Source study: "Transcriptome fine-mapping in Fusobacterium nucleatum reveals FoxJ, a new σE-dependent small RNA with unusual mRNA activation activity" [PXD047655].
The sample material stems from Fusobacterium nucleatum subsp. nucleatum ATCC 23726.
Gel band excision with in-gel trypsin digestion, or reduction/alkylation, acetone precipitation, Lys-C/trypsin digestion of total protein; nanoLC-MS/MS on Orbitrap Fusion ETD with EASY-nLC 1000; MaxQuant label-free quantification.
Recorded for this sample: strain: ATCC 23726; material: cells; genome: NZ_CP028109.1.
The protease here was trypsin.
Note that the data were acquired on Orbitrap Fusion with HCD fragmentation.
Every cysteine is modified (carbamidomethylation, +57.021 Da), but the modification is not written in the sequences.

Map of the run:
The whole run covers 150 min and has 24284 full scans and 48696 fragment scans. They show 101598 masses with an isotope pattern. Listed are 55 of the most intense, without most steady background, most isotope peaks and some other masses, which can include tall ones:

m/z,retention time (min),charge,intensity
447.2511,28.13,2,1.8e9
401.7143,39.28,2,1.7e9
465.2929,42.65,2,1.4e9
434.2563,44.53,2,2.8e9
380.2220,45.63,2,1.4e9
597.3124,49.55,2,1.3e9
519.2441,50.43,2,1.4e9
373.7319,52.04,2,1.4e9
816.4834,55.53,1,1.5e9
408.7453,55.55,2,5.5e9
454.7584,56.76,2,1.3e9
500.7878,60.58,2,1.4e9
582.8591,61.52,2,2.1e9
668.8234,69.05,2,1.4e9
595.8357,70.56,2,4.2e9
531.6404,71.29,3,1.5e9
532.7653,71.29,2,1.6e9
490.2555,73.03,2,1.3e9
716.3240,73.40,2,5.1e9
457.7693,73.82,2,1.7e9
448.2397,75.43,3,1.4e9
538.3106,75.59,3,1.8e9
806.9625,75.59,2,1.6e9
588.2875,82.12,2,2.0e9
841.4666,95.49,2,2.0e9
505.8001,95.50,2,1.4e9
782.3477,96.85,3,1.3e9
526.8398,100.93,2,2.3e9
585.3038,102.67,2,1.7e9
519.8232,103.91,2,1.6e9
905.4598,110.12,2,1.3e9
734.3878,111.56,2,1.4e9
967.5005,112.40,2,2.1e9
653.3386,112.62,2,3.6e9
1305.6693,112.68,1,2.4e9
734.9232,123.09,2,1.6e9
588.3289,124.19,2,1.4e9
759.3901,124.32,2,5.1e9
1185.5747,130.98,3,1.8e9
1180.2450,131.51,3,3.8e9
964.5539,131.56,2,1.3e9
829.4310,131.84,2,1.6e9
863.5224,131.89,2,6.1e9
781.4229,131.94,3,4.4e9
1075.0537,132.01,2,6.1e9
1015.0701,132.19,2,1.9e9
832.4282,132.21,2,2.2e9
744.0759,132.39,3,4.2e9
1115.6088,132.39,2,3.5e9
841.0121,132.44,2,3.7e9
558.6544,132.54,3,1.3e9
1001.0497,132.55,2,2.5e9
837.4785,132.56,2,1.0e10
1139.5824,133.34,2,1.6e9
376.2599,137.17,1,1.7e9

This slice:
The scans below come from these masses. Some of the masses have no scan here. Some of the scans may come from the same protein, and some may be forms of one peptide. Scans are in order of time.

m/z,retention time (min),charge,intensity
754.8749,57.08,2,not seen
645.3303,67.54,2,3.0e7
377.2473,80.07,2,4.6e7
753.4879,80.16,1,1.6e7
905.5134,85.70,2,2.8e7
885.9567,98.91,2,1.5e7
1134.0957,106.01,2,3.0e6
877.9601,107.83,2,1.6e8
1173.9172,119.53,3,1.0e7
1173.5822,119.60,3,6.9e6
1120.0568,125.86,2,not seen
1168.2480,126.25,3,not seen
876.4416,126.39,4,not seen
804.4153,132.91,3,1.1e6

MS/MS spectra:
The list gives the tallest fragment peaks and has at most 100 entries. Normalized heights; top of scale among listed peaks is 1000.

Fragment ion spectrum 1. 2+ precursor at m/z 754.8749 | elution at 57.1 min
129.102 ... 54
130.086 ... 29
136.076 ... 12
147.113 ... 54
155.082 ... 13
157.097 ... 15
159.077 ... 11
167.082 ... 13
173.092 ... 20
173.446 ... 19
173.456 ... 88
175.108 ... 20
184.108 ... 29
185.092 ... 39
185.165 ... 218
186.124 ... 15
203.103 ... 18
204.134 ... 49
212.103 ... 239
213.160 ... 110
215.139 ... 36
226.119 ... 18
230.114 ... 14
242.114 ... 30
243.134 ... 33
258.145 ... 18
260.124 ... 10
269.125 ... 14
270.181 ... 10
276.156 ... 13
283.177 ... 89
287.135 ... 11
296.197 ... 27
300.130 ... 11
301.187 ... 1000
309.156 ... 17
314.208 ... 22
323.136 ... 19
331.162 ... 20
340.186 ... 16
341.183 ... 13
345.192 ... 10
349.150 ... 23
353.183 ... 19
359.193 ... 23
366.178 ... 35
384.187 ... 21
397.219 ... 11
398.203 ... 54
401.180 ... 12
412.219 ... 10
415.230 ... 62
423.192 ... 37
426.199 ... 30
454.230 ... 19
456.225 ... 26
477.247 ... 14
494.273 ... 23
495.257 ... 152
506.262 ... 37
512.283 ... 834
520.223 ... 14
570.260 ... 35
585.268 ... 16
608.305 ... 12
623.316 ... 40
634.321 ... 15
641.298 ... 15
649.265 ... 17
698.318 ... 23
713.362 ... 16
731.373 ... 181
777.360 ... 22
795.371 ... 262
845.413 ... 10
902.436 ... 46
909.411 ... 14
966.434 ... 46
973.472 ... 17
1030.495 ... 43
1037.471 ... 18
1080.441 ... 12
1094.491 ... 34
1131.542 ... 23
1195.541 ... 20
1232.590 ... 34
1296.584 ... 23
Leading candidate: VITTGAGNPGAFM[+15.9949]EK
Match confidence: almost certain, 99%
From: Putative enoyl-[acyl-carrier-protein] reductase II (fabI, D5RC53)
Fragment annotation:
129.102: y1-H2O
130.086: y1-NH3
147.113: y1
185.165: a2
212.103: int TGA-H2O
213.160: b2
226.119: int PGA
230.114: int TGA
242.114: int TTG-H2O
258.145: y2-H2O
260.124: int TTG
269.125: int GNP
276.156: y2
287.135: int TGAG
296.197: b3-H2O
300.130: int GAGN
314.208: b3
331.162: int TTGA
359.193: y3-CH4SO
423.192: y3
506.262: y4-CH4SO
520.223: int PGAFM[+15.9949]
570.260: y4
634.321: y6-CH4SO
641.298: y5
649.265: int PGAFM[+15.9949]E
698.318: y6
731.373: y7-CH4SO
777.360: y7-H2O
795.371: y7
845.413: y8-CH4SO
902.436: y9-CH4SO
909.411: y8
966.434: y9
973.472: y10-CH4SO
1030.495: y11-CH4SO
1037.471: y10
1094.491: y11
1131.542: y12-CH4SO
1195.541: y12
1232.590: y13-CH4SO
1296.584: y13

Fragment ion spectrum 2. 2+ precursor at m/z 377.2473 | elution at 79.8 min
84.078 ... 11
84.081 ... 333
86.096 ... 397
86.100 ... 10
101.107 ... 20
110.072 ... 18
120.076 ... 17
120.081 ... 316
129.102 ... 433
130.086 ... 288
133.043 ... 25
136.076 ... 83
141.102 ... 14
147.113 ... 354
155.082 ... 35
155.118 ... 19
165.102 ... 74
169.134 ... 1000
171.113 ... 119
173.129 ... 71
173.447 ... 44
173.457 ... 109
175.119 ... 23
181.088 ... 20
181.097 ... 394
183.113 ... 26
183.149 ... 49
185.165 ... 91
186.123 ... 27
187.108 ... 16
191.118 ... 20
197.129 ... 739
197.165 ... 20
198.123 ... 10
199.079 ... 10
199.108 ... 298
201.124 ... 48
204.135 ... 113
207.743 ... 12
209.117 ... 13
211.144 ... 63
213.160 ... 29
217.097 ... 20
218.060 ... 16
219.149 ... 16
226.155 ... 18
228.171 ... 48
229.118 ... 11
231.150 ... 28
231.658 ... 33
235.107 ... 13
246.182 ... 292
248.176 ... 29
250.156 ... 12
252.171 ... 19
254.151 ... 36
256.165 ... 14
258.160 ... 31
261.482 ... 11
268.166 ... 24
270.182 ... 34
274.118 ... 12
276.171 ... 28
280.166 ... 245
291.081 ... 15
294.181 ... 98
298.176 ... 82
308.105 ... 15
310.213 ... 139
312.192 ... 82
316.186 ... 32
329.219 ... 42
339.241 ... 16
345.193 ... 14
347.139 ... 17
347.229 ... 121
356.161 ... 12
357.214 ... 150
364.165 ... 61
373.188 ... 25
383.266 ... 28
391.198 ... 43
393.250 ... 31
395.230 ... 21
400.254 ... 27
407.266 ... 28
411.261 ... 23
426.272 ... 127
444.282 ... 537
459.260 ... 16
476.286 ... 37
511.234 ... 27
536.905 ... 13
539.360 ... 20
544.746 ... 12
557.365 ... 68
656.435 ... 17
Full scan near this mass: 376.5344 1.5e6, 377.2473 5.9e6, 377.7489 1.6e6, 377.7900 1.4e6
Leading candidate: PVIPTVK
Match confidence: almost certain, 99%
From: Putative enoyl-[acyl-carrier-protein] reductase II (fabI, D5RC53)
Fragment annotation:
84.081: K-NH3 immonium
86.096: L/I immonium
101.107: K immonium
129.102: y1-H2O
130.086: y1-NH3
147.113: y1
169.134: a2
171.113: int PT-CO
173.129: int TV-CO
181.097: int PT-H2O
183.113: int TV-H2O
183.149: int IP-CO
185.165: int VI-CO
197.129: b2
199.108: int PT
201.124: int TV
211.144: int IP
213.160: int VI
228.171: y2-H2O
246.182: y2
270.182: y5-H2O(2+)
280.166: int PTV-H2O
294.181: int IPT-H2O
298.176: int PTV
310.213: b3
312.192: int IPT
329.219: y3-H2O
347.229: y3
407.266: b4
411.261: int VIPT
426.272: y4-H2O
444.282: y4
539.360: y5-H2O
557.365: y5
656.435: y6

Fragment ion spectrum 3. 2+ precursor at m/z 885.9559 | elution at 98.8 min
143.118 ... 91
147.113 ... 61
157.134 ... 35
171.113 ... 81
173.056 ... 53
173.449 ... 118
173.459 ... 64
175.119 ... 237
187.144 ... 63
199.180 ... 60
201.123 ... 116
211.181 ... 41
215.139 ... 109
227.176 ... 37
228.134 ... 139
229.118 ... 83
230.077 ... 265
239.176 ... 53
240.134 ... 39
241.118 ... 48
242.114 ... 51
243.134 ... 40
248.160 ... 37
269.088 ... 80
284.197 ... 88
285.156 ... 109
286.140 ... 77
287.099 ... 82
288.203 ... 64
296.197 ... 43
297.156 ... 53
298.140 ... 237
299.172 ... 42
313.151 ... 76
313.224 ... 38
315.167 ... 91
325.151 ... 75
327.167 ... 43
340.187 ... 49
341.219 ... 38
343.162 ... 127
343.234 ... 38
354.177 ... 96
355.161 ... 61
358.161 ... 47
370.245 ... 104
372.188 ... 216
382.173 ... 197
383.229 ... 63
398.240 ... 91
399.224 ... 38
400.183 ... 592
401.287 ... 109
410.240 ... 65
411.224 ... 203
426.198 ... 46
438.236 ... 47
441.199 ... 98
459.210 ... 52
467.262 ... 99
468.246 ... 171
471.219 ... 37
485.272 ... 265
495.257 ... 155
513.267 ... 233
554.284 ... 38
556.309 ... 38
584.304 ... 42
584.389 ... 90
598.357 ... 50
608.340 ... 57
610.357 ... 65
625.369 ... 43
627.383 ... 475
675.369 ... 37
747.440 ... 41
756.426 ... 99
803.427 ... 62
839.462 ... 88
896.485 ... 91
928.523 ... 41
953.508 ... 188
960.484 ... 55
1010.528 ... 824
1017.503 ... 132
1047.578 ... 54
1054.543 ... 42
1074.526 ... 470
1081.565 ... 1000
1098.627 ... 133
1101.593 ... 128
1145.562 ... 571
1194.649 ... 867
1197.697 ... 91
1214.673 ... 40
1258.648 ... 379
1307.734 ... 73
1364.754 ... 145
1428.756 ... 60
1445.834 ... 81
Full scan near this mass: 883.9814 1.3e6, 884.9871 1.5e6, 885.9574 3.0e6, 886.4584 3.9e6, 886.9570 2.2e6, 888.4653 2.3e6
Leading candidate: DGGLGIIAGGGM[+15.9949]EPELLR
Match confidence: almost certain, 99%
From: Putative enoyl-[acyl-carrier-protein] reductase II (fabI, D5RC53)
Fragment annotation:
173.056: b2
175.119: y1
228.134: int GGL
230.077: b3
284.197: int LGI
285.156: int GGLG
288.203: y2
299.172: int IAGG
315.167: a4
325.151: b4-H2O
340.187: int PEL
341.219: int GLGI
343.162: b4
372.188: a5
382.173: b5-H2O
400.183: b5
401.287: y3
485.272: a6
495.257: b6-H2O
513.267: b6
608.340: b7-H2O
610.357: y5-NH3
627.383: y5
756.426: y6
839.462: y7-CH4SO
896.485: y8-CH4SO
953.508: y9-CH4SO
960.484: y8
1010.528: y10-CH4SO
1017.503: y9
1074.526: y10
1081.565: y11-CH4SO
1145.562: y11
1194.649: y12-CH4SO
1258.648: y12
1307.734: y13-CH4SO
1364.754: y14-CH4SO
1428.756: y14

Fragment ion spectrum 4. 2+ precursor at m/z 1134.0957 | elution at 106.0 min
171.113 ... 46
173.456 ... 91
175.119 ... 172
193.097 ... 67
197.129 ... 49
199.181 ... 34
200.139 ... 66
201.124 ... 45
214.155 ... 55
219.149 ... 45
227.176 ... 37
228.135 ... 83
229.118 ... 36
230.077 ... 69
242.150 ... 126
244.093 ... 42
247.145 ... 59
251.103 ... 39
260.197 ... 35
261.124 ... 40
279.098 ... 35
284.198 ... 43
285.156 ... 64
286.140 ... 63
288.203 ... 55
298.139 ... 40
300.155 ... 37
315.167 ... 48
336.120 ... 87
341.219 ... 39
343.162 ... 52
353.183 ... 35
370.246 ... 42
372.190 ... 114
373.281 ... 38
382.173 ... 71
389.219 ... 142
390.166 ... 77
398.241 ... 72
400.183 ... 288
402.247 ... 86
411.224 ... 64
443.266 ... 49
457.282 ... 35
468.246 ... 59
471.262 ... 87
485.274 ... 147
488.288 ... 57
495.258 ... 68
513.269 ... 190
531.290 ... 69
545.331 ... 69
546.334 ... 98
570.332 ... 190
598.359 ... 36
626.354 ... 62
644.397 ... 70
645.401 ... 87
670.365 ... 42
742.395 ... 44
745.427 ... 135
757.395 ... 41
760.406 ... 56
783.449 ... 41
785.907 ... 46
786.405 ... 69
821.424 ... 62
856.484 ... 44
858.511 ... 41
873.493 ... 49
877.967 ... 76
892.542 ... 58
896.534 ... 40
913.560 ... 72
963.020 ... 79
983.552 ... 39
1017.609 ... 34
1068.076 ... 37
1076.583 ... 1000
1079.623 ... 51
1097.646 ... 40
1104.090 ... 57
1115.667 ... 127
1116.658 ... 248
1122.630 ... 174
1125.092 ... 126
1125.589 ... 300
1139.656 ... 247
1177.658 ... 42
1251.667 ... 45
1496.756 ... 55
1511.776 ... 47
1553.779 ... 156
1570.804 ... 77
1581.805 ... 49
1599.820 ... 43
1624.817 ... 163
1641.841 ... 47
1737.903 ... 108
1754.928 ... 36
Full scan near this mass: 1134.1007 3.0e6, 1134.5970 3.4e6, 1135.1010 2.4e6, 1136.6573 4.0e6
Compared with scan 3, this peptide measures about 496.28 Da heavier. Shared peaks include scan 3's b3, b4, b5, b6, y1 and y2. Moved by the same mass: scan 3's y10 to 1570.804 (y14 here), y11 to 1641.841 (y15 here), y12 to 1754.928 (y16 here).
Leading candidate: DGGLGIIAGGGMEPELLRENIR
Match confidence: almost certain, 99%
From: Putative enoyl-[acyl-carrier-protein] reductase II (fabI, D5RC53)
Fragment annotation:
171.113: int GL
175.119: y1
199.181: int II-CO
200.139: int NI-CO
227.176: int II
228.135: int NI
230.077: b3
242.150: int IAG
244.093: int EN
284.198: int LGI
285.156: int GGLG
288.203: y2
315.167: a4
341.219: int GLGI
343.162: b4
372.190: a5
382.173: b5-H2O
400.183: b5
402.247: y3
485.274: a6
495.258: b6-H2O
513.269: b6
531.290: y4
598.359: a7
626.354: b7
670.365: y5-NH3
757.395: y13(2+)
783.449: y6-NH3
785.907: y14(2+)
786.405: y14(2+) isotope
821.424: y15(2+)
877.967: y16(2+)
896.534: y7-NH3
913.560: y7
963.020: y18(2+)
1068.076: y21-NH3(2+)
1076.583: y21(2+)
1122.630: y9-NH3
1125.092: prec-H2O(2+)
1125.589: prec-NH3(2+)
1139.656: y9
1251.667: y10-NH3
1496.756: y13-NH3
1553.779: y14-NH3
1570.804: y14
1624.817: y15-NH3
1641.841: y15
1737.903: y16-NH3
1754.928: y16

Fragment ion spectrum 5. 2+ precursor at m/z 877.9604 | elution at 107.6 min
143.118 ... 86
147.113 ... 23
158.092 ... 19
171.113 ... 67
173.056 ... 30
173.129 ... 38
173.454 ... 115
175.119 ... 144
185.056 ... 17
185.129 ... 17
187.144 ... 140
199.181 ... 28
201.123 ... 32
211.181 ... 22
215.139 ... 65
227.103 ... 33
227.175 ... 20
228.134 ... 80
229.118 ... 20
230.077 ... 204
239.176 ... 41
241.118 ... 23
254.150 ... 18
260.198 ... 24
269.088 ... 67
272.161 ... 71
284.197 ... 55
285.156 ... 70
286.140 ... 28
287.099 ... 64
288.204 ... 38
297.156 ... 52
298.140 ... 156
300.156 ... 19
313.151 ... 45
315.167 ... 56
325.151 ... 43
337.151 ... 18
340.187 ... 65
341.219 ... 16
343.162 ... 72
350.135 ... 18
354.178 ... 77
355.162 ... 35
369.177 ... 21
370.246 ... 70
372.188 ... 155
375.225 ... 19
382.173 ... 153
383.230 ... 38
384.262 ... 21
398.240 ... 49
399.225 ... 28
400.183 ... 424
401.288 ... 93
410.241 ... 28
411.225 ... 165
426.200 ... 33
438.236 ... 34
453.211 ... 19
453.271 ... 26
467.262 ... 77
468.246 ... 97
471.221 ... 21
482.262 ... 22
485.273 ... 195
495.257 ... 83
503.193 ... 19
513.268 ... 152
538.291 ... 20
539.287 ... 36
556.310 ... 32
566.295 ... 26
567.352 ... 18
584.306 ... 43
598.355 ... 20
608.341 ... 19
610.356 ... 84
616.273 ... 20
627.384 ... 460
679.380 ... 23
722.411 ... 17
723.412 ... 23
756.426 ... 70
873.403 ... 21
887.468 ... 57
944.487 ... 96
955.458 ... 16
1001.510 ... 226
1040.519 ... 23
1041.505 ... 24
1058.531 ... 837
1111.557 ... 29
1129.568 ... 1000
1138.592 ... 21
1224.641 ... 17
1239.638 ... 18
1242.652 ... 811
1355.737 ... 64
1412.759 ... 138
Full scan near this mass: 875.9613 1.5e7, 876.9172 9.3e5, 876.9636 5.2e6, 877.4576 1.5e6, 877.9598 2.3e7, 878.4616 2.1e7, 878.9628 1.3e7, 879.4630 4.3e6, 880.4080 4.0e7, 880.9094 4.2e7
Against scan 3, the neutral mass is about 15.99 Da lighter. Shared peaks include scan 3's b4, b5, b6, y1, y2, y3, y5 and y6. Shifted by that mass: that scan's y8 to 944.487, y9 to 1001.510, y10 to 1058.531, y11 to 1129.568, y12 to 1242.652.
Leading candidate: DGGLGIIAGGGMEPELLR
Match confidence: almost certain, 99%
From: Putative enoyl-[acyl-carrier-protein] reductase II (fabI, D5RC53)
Fragment annotation:
143.118: int GL-CO
158.092: y1-NH3
171.113: int GL
173.056: b2
175.119: y1
185.129: int IA
199.181: int II-CO
227.103: int EP
227.175: int II
228.134: int GGL
230.077: b3
284.197: int LGI
285.156: int GGLG
288.204: y2
315.167: a4
325.151: b4-H2O
340.187: int PEL
341.219: int GLGI
343.162: b4
372.188: a5
382.173: b5-H2O
384.262: y3-NH3
400.183: b5
401.288: y3
453.271: int PELL
485.273: a6
495.257: b6-H2O
513.268: b6
608.341: b7-H2O
610.356: y5-NH3
627.384: y5
679.380: b8-H2O
756.426: y6
887.468: y7
944.487: y8
1001.510: y9
1040.519: y10-H2O
1041.505: y10-NH3
1058.531: y10
1111.557: y11-H2O
1129.568: y11
1224.641: y12-H2O
1242.652: y12
1355.737: y13
1412.759: y14

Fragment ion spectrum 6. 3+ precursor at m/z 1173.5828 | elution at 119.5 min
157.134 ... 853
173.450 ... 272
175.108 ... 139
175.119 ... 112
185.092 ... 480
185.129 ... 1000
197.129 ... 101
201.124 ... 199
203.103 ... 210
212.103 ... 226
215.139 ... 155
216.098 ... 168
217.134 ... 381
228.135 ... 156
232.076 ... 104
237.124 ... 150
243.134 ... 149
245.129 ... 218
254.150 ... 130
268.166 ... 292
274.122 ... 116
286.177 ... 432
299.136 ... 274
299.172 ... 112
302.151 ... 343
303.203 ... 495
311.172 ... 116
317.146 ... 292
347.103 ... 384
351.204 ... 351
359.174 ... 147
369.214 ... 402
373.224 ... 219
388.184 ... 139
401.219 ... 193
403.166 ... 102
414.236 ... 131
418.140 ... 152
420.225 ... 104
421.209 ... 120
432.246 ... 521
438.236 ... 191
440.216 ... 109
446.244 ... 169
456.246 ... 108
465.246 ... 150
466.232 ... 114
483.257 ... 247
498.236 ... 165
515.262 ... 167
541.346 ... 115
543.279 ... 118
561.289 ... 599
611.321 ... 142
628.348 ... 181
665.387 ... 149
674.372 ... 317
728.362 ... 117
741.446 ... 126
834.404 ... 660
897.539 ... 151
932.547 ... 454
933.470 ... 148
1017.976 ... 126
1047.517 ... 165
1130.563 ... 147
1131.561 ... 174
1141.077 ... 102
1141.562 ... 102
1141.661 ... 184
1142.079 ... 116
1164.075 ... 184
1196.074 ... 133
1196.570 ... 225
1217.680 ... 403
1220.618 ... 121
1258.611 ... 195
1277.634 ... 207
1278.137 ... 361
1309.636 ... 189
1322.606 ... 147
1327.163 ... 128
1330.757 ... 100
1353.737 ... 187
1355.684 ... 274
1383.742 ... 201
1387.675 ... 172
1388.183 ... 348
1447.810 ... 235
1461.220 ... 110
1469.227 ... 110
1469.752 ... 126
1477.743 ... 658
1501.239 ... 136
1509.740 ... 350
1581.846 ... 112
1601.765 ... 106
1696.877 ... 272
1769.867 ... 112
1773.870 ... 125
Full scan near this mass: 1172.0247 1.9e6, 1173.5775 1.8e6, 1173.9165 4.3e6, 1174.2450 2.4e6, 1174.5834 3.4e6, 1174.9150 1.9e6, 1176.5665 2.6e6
Leading candidate: AITTNPFGVNLMLLRPDVEDQM[+15.9949]NVCIEEGVK
Match confidence: highly likely, 90%
Could also be: AITTNPFGVNLM[+15.9949]LLRPDVEDQMNVCIEEGVK [less likely, 5%]
From: Putative enoyl-[acyl-carrier-protein] reductase II (fabI, D5RC53)
Fragment annotation (best match):
157.134: a2
185.129: b2
268.166: b3-H2O
286.177: b3
299.136: int TTN-H2O
302.151: int PFG
303.203: y3
317.146: int TTN
359.174: int NPF
369.214: b4-H2O
401.219: int PFGV
403.166: int CIE
414.236: y4-H2O
432.246: y4
483.257: b5-H2O
515.262: y9-H2O(2+)
543.279: y5-H2O
561.289: y5
628.348: int PFGVNL
674.372: y6
728.362: b7-NH3
834.404: y7
933.470: y8
1047.517: y9
1130.563: y19(2+)
1164.075: y20-CH4SO(2+)
1196.074: y20(2+)
1196.570: y20(2+) isotope
1258.611: y11-CH4SO
1277.634: y22-CH4SO(2+)
1278.137: y22-CH4SO(2+) isotope
1309.636: y22(2+)
1322.606: y11
1355.684: y24-CH4SO(2+)
1387.675: y24(2+)
1388.183: y24(2+) isotope
1461.220: y25(2+)
1477.743: y26-CH4SO(2+)
1501.239: y26-NH3(2+)
1509.740: y26(2+)

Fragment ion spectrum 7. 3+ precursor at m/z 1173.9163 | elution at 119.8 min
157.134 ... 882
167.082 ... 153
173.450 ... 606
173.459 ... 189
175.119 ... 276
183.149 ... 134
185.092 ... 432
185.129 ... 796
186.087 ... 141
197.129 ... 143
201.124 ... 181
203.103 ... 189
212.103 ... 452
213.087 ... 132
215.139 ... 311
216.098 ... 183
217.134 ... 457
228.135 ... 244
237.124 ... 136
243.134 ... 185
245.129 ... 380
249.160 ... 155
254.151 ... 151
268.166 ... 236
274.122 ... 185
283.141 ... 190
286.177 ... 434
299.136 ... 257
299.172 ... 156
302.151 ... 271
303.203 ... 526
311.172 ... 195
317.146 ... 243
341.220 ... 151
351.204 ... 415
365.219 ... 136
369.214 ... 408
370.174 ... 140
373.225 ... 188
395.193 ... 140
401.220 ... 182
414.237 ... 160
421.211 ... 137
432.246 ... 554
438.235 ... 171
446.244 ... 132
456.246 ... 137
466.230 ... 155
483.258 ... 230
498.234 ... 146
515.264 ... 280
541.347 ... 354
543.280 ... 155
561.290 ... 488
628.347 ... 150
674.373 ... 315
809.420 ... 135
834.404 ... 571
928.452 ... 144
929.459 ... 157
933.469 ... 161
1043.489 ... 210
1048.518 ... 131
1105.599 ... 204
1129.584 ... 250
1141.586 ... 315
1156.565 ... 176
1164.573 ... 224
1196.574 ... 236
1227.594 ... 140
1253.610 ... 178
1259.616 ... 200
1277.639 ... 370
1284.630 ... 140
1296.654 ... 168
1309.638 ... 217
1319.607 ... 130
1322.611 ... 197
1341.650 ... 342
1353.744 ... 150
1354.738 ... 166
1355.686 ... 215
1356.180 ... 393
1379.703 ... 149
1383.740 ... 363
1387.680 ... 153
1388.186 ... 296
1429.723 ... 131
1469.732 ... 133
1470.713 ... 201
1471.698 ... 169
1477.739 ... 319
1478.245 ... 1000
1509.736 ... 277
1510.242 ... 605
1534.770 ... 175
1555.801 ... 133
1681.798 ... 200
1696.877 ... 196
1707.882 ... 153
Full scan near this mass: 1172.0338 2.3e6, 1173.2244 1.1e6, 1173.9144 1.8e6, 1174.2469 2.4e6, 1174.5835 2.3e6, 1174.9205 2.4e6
Leading candidate: AITTNPFGVNLMLLRPDVEDQM[+15.9949]NVCIEEGVK at M+1
Match confidence: more likely than not, 70%
From: Putative enoyl-[acyl-carrier-protein] reductase II (fabI, D5RC53), if the peptide is right
Fragment annotation:
157.134: a2
185.129: b2
268.166: b3-H2O
286.177: b3
299.136: int TTN-H2O
302.151: int PFG
303.203: y3
317.146: int TTN
369.214: b4-H2O
401.220: int PFGV
414.237: y4-H2O
432.246: y4
483.258: b5-H2O
515.264: int PFGVN
543.280: y5-H2O
561.290: y5
628.347: int PFGVNL
674.373: y6
834.404: y7
933.469: y8
1277.639: y22-CH4SO(2+)
1284.630: b23-H2O(2+)
1309.638: y22(2+)
1322.611: y11
1355.686: y24-CH4SO(2+)
1356.180: y24-CH4SO(2+) isotope
1387.680: y24(2+)
1388.186: y24(2+) isotope
1477.739: y26-CH4SO(2+)
1478.245: y26-CH4SO(2+) isotope
1509.736: y26(2+)
1510.242: y26(2+) isotope

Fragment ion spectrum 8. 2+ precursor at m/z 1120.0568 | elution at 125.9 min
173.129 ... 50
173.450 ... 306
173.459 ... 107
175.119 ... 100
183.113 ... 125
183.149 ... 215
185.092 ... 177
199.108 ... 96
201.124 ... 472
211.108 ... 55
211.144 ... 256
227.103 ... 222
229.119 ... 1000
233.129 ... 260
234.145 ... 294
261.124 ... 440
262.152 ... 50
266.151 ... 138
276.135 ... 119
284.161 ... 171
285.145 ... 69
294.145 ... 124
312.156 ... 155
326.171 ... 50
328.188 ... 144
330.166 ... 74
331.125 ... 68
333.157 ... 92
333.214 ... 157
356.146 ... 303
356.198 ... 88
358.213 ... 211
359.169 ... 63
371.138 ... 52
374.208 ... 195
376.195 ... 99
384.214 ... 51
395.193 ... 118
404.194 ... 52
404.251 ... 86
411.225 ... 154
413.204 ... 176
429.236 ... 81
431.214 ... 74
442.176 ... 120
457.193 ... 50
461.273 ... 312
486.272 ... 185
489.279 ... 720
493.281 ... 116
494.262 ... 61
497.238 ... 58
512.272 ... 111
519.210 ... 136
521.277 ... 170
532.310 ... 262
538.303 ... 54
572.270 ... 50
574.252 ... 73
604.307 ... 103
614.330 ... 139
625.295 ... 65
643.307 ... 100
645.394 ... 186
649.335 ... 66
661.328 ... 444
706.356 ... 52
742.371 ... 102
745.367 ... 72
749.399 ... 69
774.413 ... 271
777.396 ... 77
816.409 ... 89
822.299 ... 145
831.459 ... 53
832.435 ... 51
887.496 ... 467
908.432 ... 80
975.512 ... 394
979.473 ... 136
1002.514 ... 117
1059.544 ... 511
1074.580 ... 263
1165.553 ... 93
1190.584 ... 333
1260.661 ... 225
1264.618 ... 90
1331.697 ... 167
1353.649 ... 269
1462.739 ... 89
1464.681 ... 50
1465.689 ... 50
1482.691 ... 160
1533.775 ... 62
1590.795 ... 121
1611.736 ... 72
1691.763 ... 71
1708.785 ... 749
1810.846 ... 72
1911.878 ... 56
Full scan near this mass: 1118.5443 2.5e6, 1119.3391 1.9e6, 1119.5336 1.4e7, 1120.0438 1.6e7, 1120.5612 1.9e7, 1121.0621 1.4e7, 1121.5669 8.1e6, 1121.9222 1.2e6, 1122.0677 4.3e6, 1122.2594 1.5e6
Leading candidate: YPIFQGAMAWVSGGELAGAVSK
Match confidence: highly likely, 90%
From: Putative enoyl-[acyl-carrier-protein] reductase II (fabI, D5RC53)
Fragment annotation:
233.129: a2
234.145: y2
261.124: b2
331.125: int SGGE
333.157: int FQG
333.214: y3
356.198: b3-H2O
358.213: int PIF
374.208: b3
404.194: int FQGA
404.251: y4
461.273: y5
486.272: int PIFQ
493.281: a4
521.277: b4
532.310: y6
614.330: int PIFQGA
645.394: y7
649.335: b5
706.356: b6
749.399: a7
777.396: b7
831.459: y9
908.432: b8
975.512: y11
979.473: b9
1074.580: y12
1165.553: b10
1260.661: y13
1264.618: b11
1331.697: y14
1462.739: y15
1465.689: b14
1533.775: y16
1590.795: y17

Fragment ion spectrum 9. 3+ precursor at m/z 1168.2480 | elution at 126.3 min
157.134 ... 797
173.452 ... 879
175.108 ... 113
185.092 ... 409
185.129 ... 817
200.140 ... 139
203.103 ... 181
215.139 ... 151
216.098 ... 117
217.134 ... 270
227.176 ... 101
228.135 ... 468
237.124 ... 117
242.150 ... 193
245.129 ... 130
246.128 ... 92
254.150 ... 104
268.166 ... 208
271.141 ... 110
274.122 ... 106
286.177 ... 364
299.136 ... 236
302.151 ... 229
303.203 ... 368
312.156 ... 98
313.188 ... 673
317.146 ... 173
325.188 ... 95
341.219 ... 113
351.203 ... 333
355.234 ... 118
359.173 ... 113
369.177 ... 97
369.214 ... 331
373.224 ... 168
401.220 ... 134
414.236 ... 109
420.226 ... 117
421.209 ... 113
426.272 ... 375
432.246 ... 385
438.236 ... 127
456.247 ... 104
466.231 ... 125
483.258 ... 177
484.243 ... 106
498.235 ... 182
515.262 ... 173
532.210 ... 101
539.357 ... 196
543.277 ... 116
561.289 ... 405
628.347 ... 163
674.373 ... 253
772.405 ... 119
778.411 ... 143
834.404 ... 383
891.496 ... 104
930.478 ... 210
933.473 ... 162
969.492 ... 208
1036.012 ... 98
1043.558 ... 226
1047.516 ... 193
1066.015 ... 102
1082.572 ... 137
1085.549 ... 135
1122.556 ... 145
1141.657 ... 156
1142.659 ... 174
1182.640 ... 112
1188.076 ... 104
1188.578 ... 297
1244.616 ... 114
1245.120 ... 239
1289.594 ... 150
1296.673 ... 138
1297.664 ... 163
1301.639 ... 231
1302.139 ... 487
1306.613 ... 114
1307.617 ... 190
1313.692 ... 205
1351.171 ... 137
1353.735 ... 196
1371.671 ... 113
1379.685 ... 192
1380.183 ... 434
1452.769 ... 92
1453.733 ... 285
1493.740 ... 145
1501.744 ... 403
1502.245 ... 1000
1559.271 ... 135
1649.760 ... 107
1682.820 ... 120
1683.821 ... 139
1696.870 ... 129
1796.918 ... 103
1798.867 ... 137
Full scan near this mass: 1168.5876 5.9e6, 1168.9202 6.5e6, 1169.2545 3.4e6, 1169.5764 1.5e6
Compared with scan 6, this peptide measures about 16.00 Da lighter. Recurring here: that scan's b3, y3, y4, y5, y6, y7, y8 and y9. Moved by the same mass, divided by the ion's charge: scan 6's y11 to 1306.613, y19(2+) to 1122.556, y20(2+) to 1188.076, y22(2+) to 1301.639, y24(2+) to 1379.685.
Leading candidate: AITTNPFGVNLMLLRPDVEDQMNVCIEEGVK
Match confidence: almost certain, 99%
From: Putative enoyl-[acyl-carrier-protein] reductase II (fabI, D5RC53)
Fragment annotation:
157.134: a2
185.129: b2
268.166: b3-H2O
271.141: int GVN
286.177: b3
299.136: int TTN-H2O
302.151: int PFG
303.203: y3
312.156: int PDV
317.146: int TTN
359.173: int NPF
369.214: b4-H2O
401.220: int PFGV
414.236: y4-H2O
432.246: y4
483.258: b5-H2O
484.243: b5-NH3
515.262: int PFGVN
532.210: int CIEE
543.277: y5-H2O
561.289: y5
628.347: int PFGVNL
674.373: y6
834.404: y7
933.473: y8
1047.516: y9
1066.015: y18(2+)
1122.556: y19(2+)
1188.076: y20(2+)
1244.616: y21(2+)
1245.120: y21(2+) isotope
1289.594: y11-NH3
1301.639: y22(2+)
1302.139: y22(2+) isotope
1306.613: y11
1351.171: y23(2+)
1379.685: y24(2+)
1380.183: y24(2+) isotope
1501.744: y26(2+)
1502.245: y26(2+) isotope
1649.760: y14

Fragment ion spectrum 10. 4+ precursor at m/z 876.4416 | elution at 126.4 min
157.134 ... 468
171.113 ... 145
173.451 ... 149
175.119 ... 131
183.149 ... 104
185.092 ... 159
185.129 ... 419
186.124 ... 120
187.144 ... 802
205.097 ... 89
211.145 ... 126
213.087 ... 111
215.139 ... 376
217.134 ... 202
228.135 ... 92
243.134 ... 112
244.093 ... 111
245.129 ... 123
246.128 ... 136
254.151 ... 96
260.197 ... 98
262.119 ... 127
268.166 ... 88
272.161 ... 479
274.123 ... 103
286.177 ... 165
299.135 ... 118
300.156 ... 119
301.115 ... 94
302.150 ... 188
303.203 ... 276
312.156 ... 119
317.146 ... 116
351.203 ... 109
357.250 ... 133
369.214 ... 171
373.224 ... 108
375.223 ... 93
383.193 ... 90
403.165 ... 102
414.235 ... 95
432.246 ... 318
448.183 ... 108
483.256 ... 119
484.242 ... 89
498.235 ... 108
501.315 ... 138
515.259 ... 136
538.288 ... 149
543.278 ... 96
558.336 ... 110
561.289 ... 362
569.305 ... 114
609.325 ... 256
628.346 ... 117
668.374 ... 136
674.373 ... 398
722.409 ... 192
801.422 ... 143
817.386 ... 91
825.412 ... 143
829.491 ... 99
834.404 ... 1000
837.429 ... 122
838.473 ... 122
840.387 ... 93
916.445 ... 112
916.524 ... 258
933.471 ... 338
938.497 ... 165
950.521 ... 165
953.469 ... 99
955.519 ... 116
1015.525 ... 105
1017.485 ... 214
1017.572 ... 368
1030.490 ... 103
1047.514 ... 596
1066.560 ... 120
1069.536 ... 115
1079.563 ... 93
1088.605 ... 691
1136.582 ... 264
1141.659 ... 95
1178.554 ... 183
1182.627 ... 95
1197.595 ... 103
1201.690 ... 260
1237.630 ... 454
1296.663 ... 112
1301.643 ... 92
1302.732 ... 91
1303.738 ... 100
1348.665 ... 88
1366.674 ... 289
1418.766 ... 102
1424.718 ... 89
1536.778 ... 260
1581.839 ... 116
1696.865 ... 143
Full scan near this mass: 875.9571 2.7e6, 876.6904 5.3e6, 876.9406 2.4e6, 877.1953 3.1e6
The same neutral mass as scan 9, in a different charge state and at about the same time. Recurring here: that scan's y3, y4, y5, y6, y7, y8, y9 and y22(2+).
Leading candidate: AITTNPFGVNLMLLRPDVEDQMNVCIEEGVK
Match confidence: highly likely, 90%
From: Putative enoyl-[acyl-carrier-protein] reductase II (fabI, D5RC53)
Fragment annotation:
157.134: a2
185.129: b2
268.166: b3-H2O
286.177: b3
299.135: int TTN-H2O
302.150: int PFG
303.203: y3
312.156: int PDV
317.146: int TTN
369.214: b4-H2O
403.165: int CIE
414.235: y4-H2O
432.246: y4
483.256: b5-H2O
484.242: b5-NH3
515.259: y9-H2O(2+)
543.278: y5-H2O
561.289: y5
628.346: int PFGVNL
674.373: y6
834.404: y7
916.445: y8-NH3
933.471: y8
1015.525: b10
1030.490: y9-NH3
1047.514: y9
1178.554: y10
1301.643: y22(2+)
Likely co-fragmented peptide: FGGADTLATSNTIAAAIR [z=2] - y1 175.119, b2 205.097, b3 262.119, b5 448.183, y5 501.315, y8 829.491, y9 916.524, y10 1017.572, y11 1088.605, y12 1201.690, y13 1302.732

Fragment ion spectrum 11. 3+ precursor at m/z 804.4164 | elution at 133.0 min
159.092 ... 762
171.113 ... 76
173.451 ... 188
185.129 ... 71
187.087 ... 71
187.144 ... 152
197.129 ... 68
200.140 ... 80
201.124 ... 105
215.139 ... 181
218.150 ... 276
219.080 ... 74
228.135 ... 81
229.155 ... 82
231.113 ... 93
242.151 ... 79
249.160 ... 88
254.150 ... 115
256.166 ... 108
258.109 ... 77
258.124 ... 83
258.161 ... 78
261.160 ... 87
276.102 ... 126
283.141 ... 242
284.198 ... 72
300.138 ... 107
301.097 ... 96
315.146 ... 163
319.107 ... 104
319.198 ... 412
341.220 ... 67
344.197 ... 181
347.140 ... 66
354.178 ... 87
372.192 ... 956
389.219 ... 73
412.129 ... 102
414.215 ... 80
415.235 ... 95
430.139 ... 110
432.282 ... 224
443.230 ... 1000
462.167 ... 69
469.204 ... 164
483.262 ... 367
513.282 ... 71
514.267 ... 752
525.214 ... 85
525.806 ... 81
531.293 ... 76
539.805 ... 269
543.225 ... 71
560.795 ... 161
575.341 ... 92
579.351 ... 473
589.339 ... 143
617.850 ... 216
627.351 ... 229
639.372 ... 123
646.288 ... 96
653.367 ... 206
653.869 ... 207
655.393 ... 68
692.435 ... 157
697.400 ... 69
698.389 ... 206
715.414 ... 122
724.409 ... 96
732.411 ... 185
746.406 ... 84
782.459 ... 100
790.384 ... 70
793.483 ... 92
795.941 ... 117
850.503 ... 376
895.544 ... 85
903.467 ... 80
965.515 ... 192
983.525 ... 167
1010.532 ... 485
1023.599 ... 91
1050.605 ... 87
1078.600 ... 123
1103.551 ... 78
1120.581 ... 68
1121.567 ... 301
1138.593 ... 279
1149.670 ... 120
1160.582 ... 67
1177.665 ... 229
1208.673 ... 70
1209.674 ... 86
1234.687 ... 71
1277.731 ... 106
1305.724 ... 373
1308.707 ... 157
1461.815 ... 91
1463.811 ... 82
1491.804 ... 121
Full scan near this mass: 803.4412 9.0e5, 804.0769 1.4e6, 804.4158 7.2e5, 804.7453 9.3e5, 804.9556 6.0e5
Leading candidate: QFLAALAMGAEGIQCGTIFLTAK
Match confidence: highly likely, 90%
From: Putative enoyl-[acyl-carrier-protein] reductase II (fabI, D5RC53)
Fragment annotation:
171.113: int GI
185.129: int LA
187.144: int TI-CO
197.129: int TI-H2O
200.140: y2-H2O
201.124: y2-NH3
215.139: int TI
218.150: y2
242.151: int IQ
256.166: int LAA
258.109: int GAE
258.124: b2-H2O
261.160: int FL
301.097: int CGT-H2O
319.107: int CGT
319.198: y3
372.192: b3-NH3
389.219: b3
432.282: y4
443.230: b4-NH3
513.282: b5-H2O
514.267: b5-NH3
531.293: b5
560.795: y10-H2O(2+)
579.351: y5
627.351: b6-NH3
692.435: y6
697.400: b7-H2O
698.389: b7-NH3
715.414: b7
793.483: y7
850.503: y8
1010.532: y9
1103.551: b11
1120.581: y10-H2O
1121.567: y10-NH3
1138.593: y10
1160.582: b12
1308.707: y12

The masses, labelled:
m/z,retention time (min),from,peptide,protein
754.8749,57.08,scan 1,VITTGAGNPGAFM[+15.9949]EK,fabI
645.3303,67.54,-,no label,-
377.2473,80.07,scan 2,PVIPTVK,fabI
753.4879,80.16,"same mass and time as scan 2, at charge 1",PVIPTVK,fabI
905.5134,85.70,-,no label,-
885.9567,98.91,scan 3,DGGLGIIAGGGM[+15.9949]EPELLR,fabI
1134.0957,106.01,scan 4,DGGLGIIAGGGMEPELLRENIR,fabI
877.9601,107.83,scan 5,DGGLGIIAGGGMEPELLR,fabI
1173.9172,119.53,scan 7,AITTNPFGVNLMLLRPDVEDQM[+15.9949]NVCIEEGVK at M+1 (uncertain),"fabI, if the peptide is right"
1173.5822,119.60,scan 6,AITTNPFGVNLMLLRPDVEDQM[+15.9949]NVCIEEGVK (site uncertain),fabI
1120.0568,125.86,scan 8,YPIFQGAMAWVSGGELAGAVSK,fabI
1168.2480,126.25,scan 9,AITTNPFGVNLMLLRPDVEDQMNVCIEEGVK,fabI
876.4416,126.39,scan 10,AITTNPFGVNLMLLRPDVEDQMNVCIEEGVK,fabI
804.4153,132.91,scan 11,QFLAALAMGAEGIQCGTIFLTAK,fabI

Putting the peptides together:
- Scans 1, 2, 3, 4, 5, 6, 8, 9, 10 and 11: 7 peptides of Putative enoyl-[acyl-carrier-protein] reductase II (fabI, D5RC53). These scans cover residues 14-57, 61-106, 116-122 and 177-199 of its 318 residues. Scan 7 may belong here too.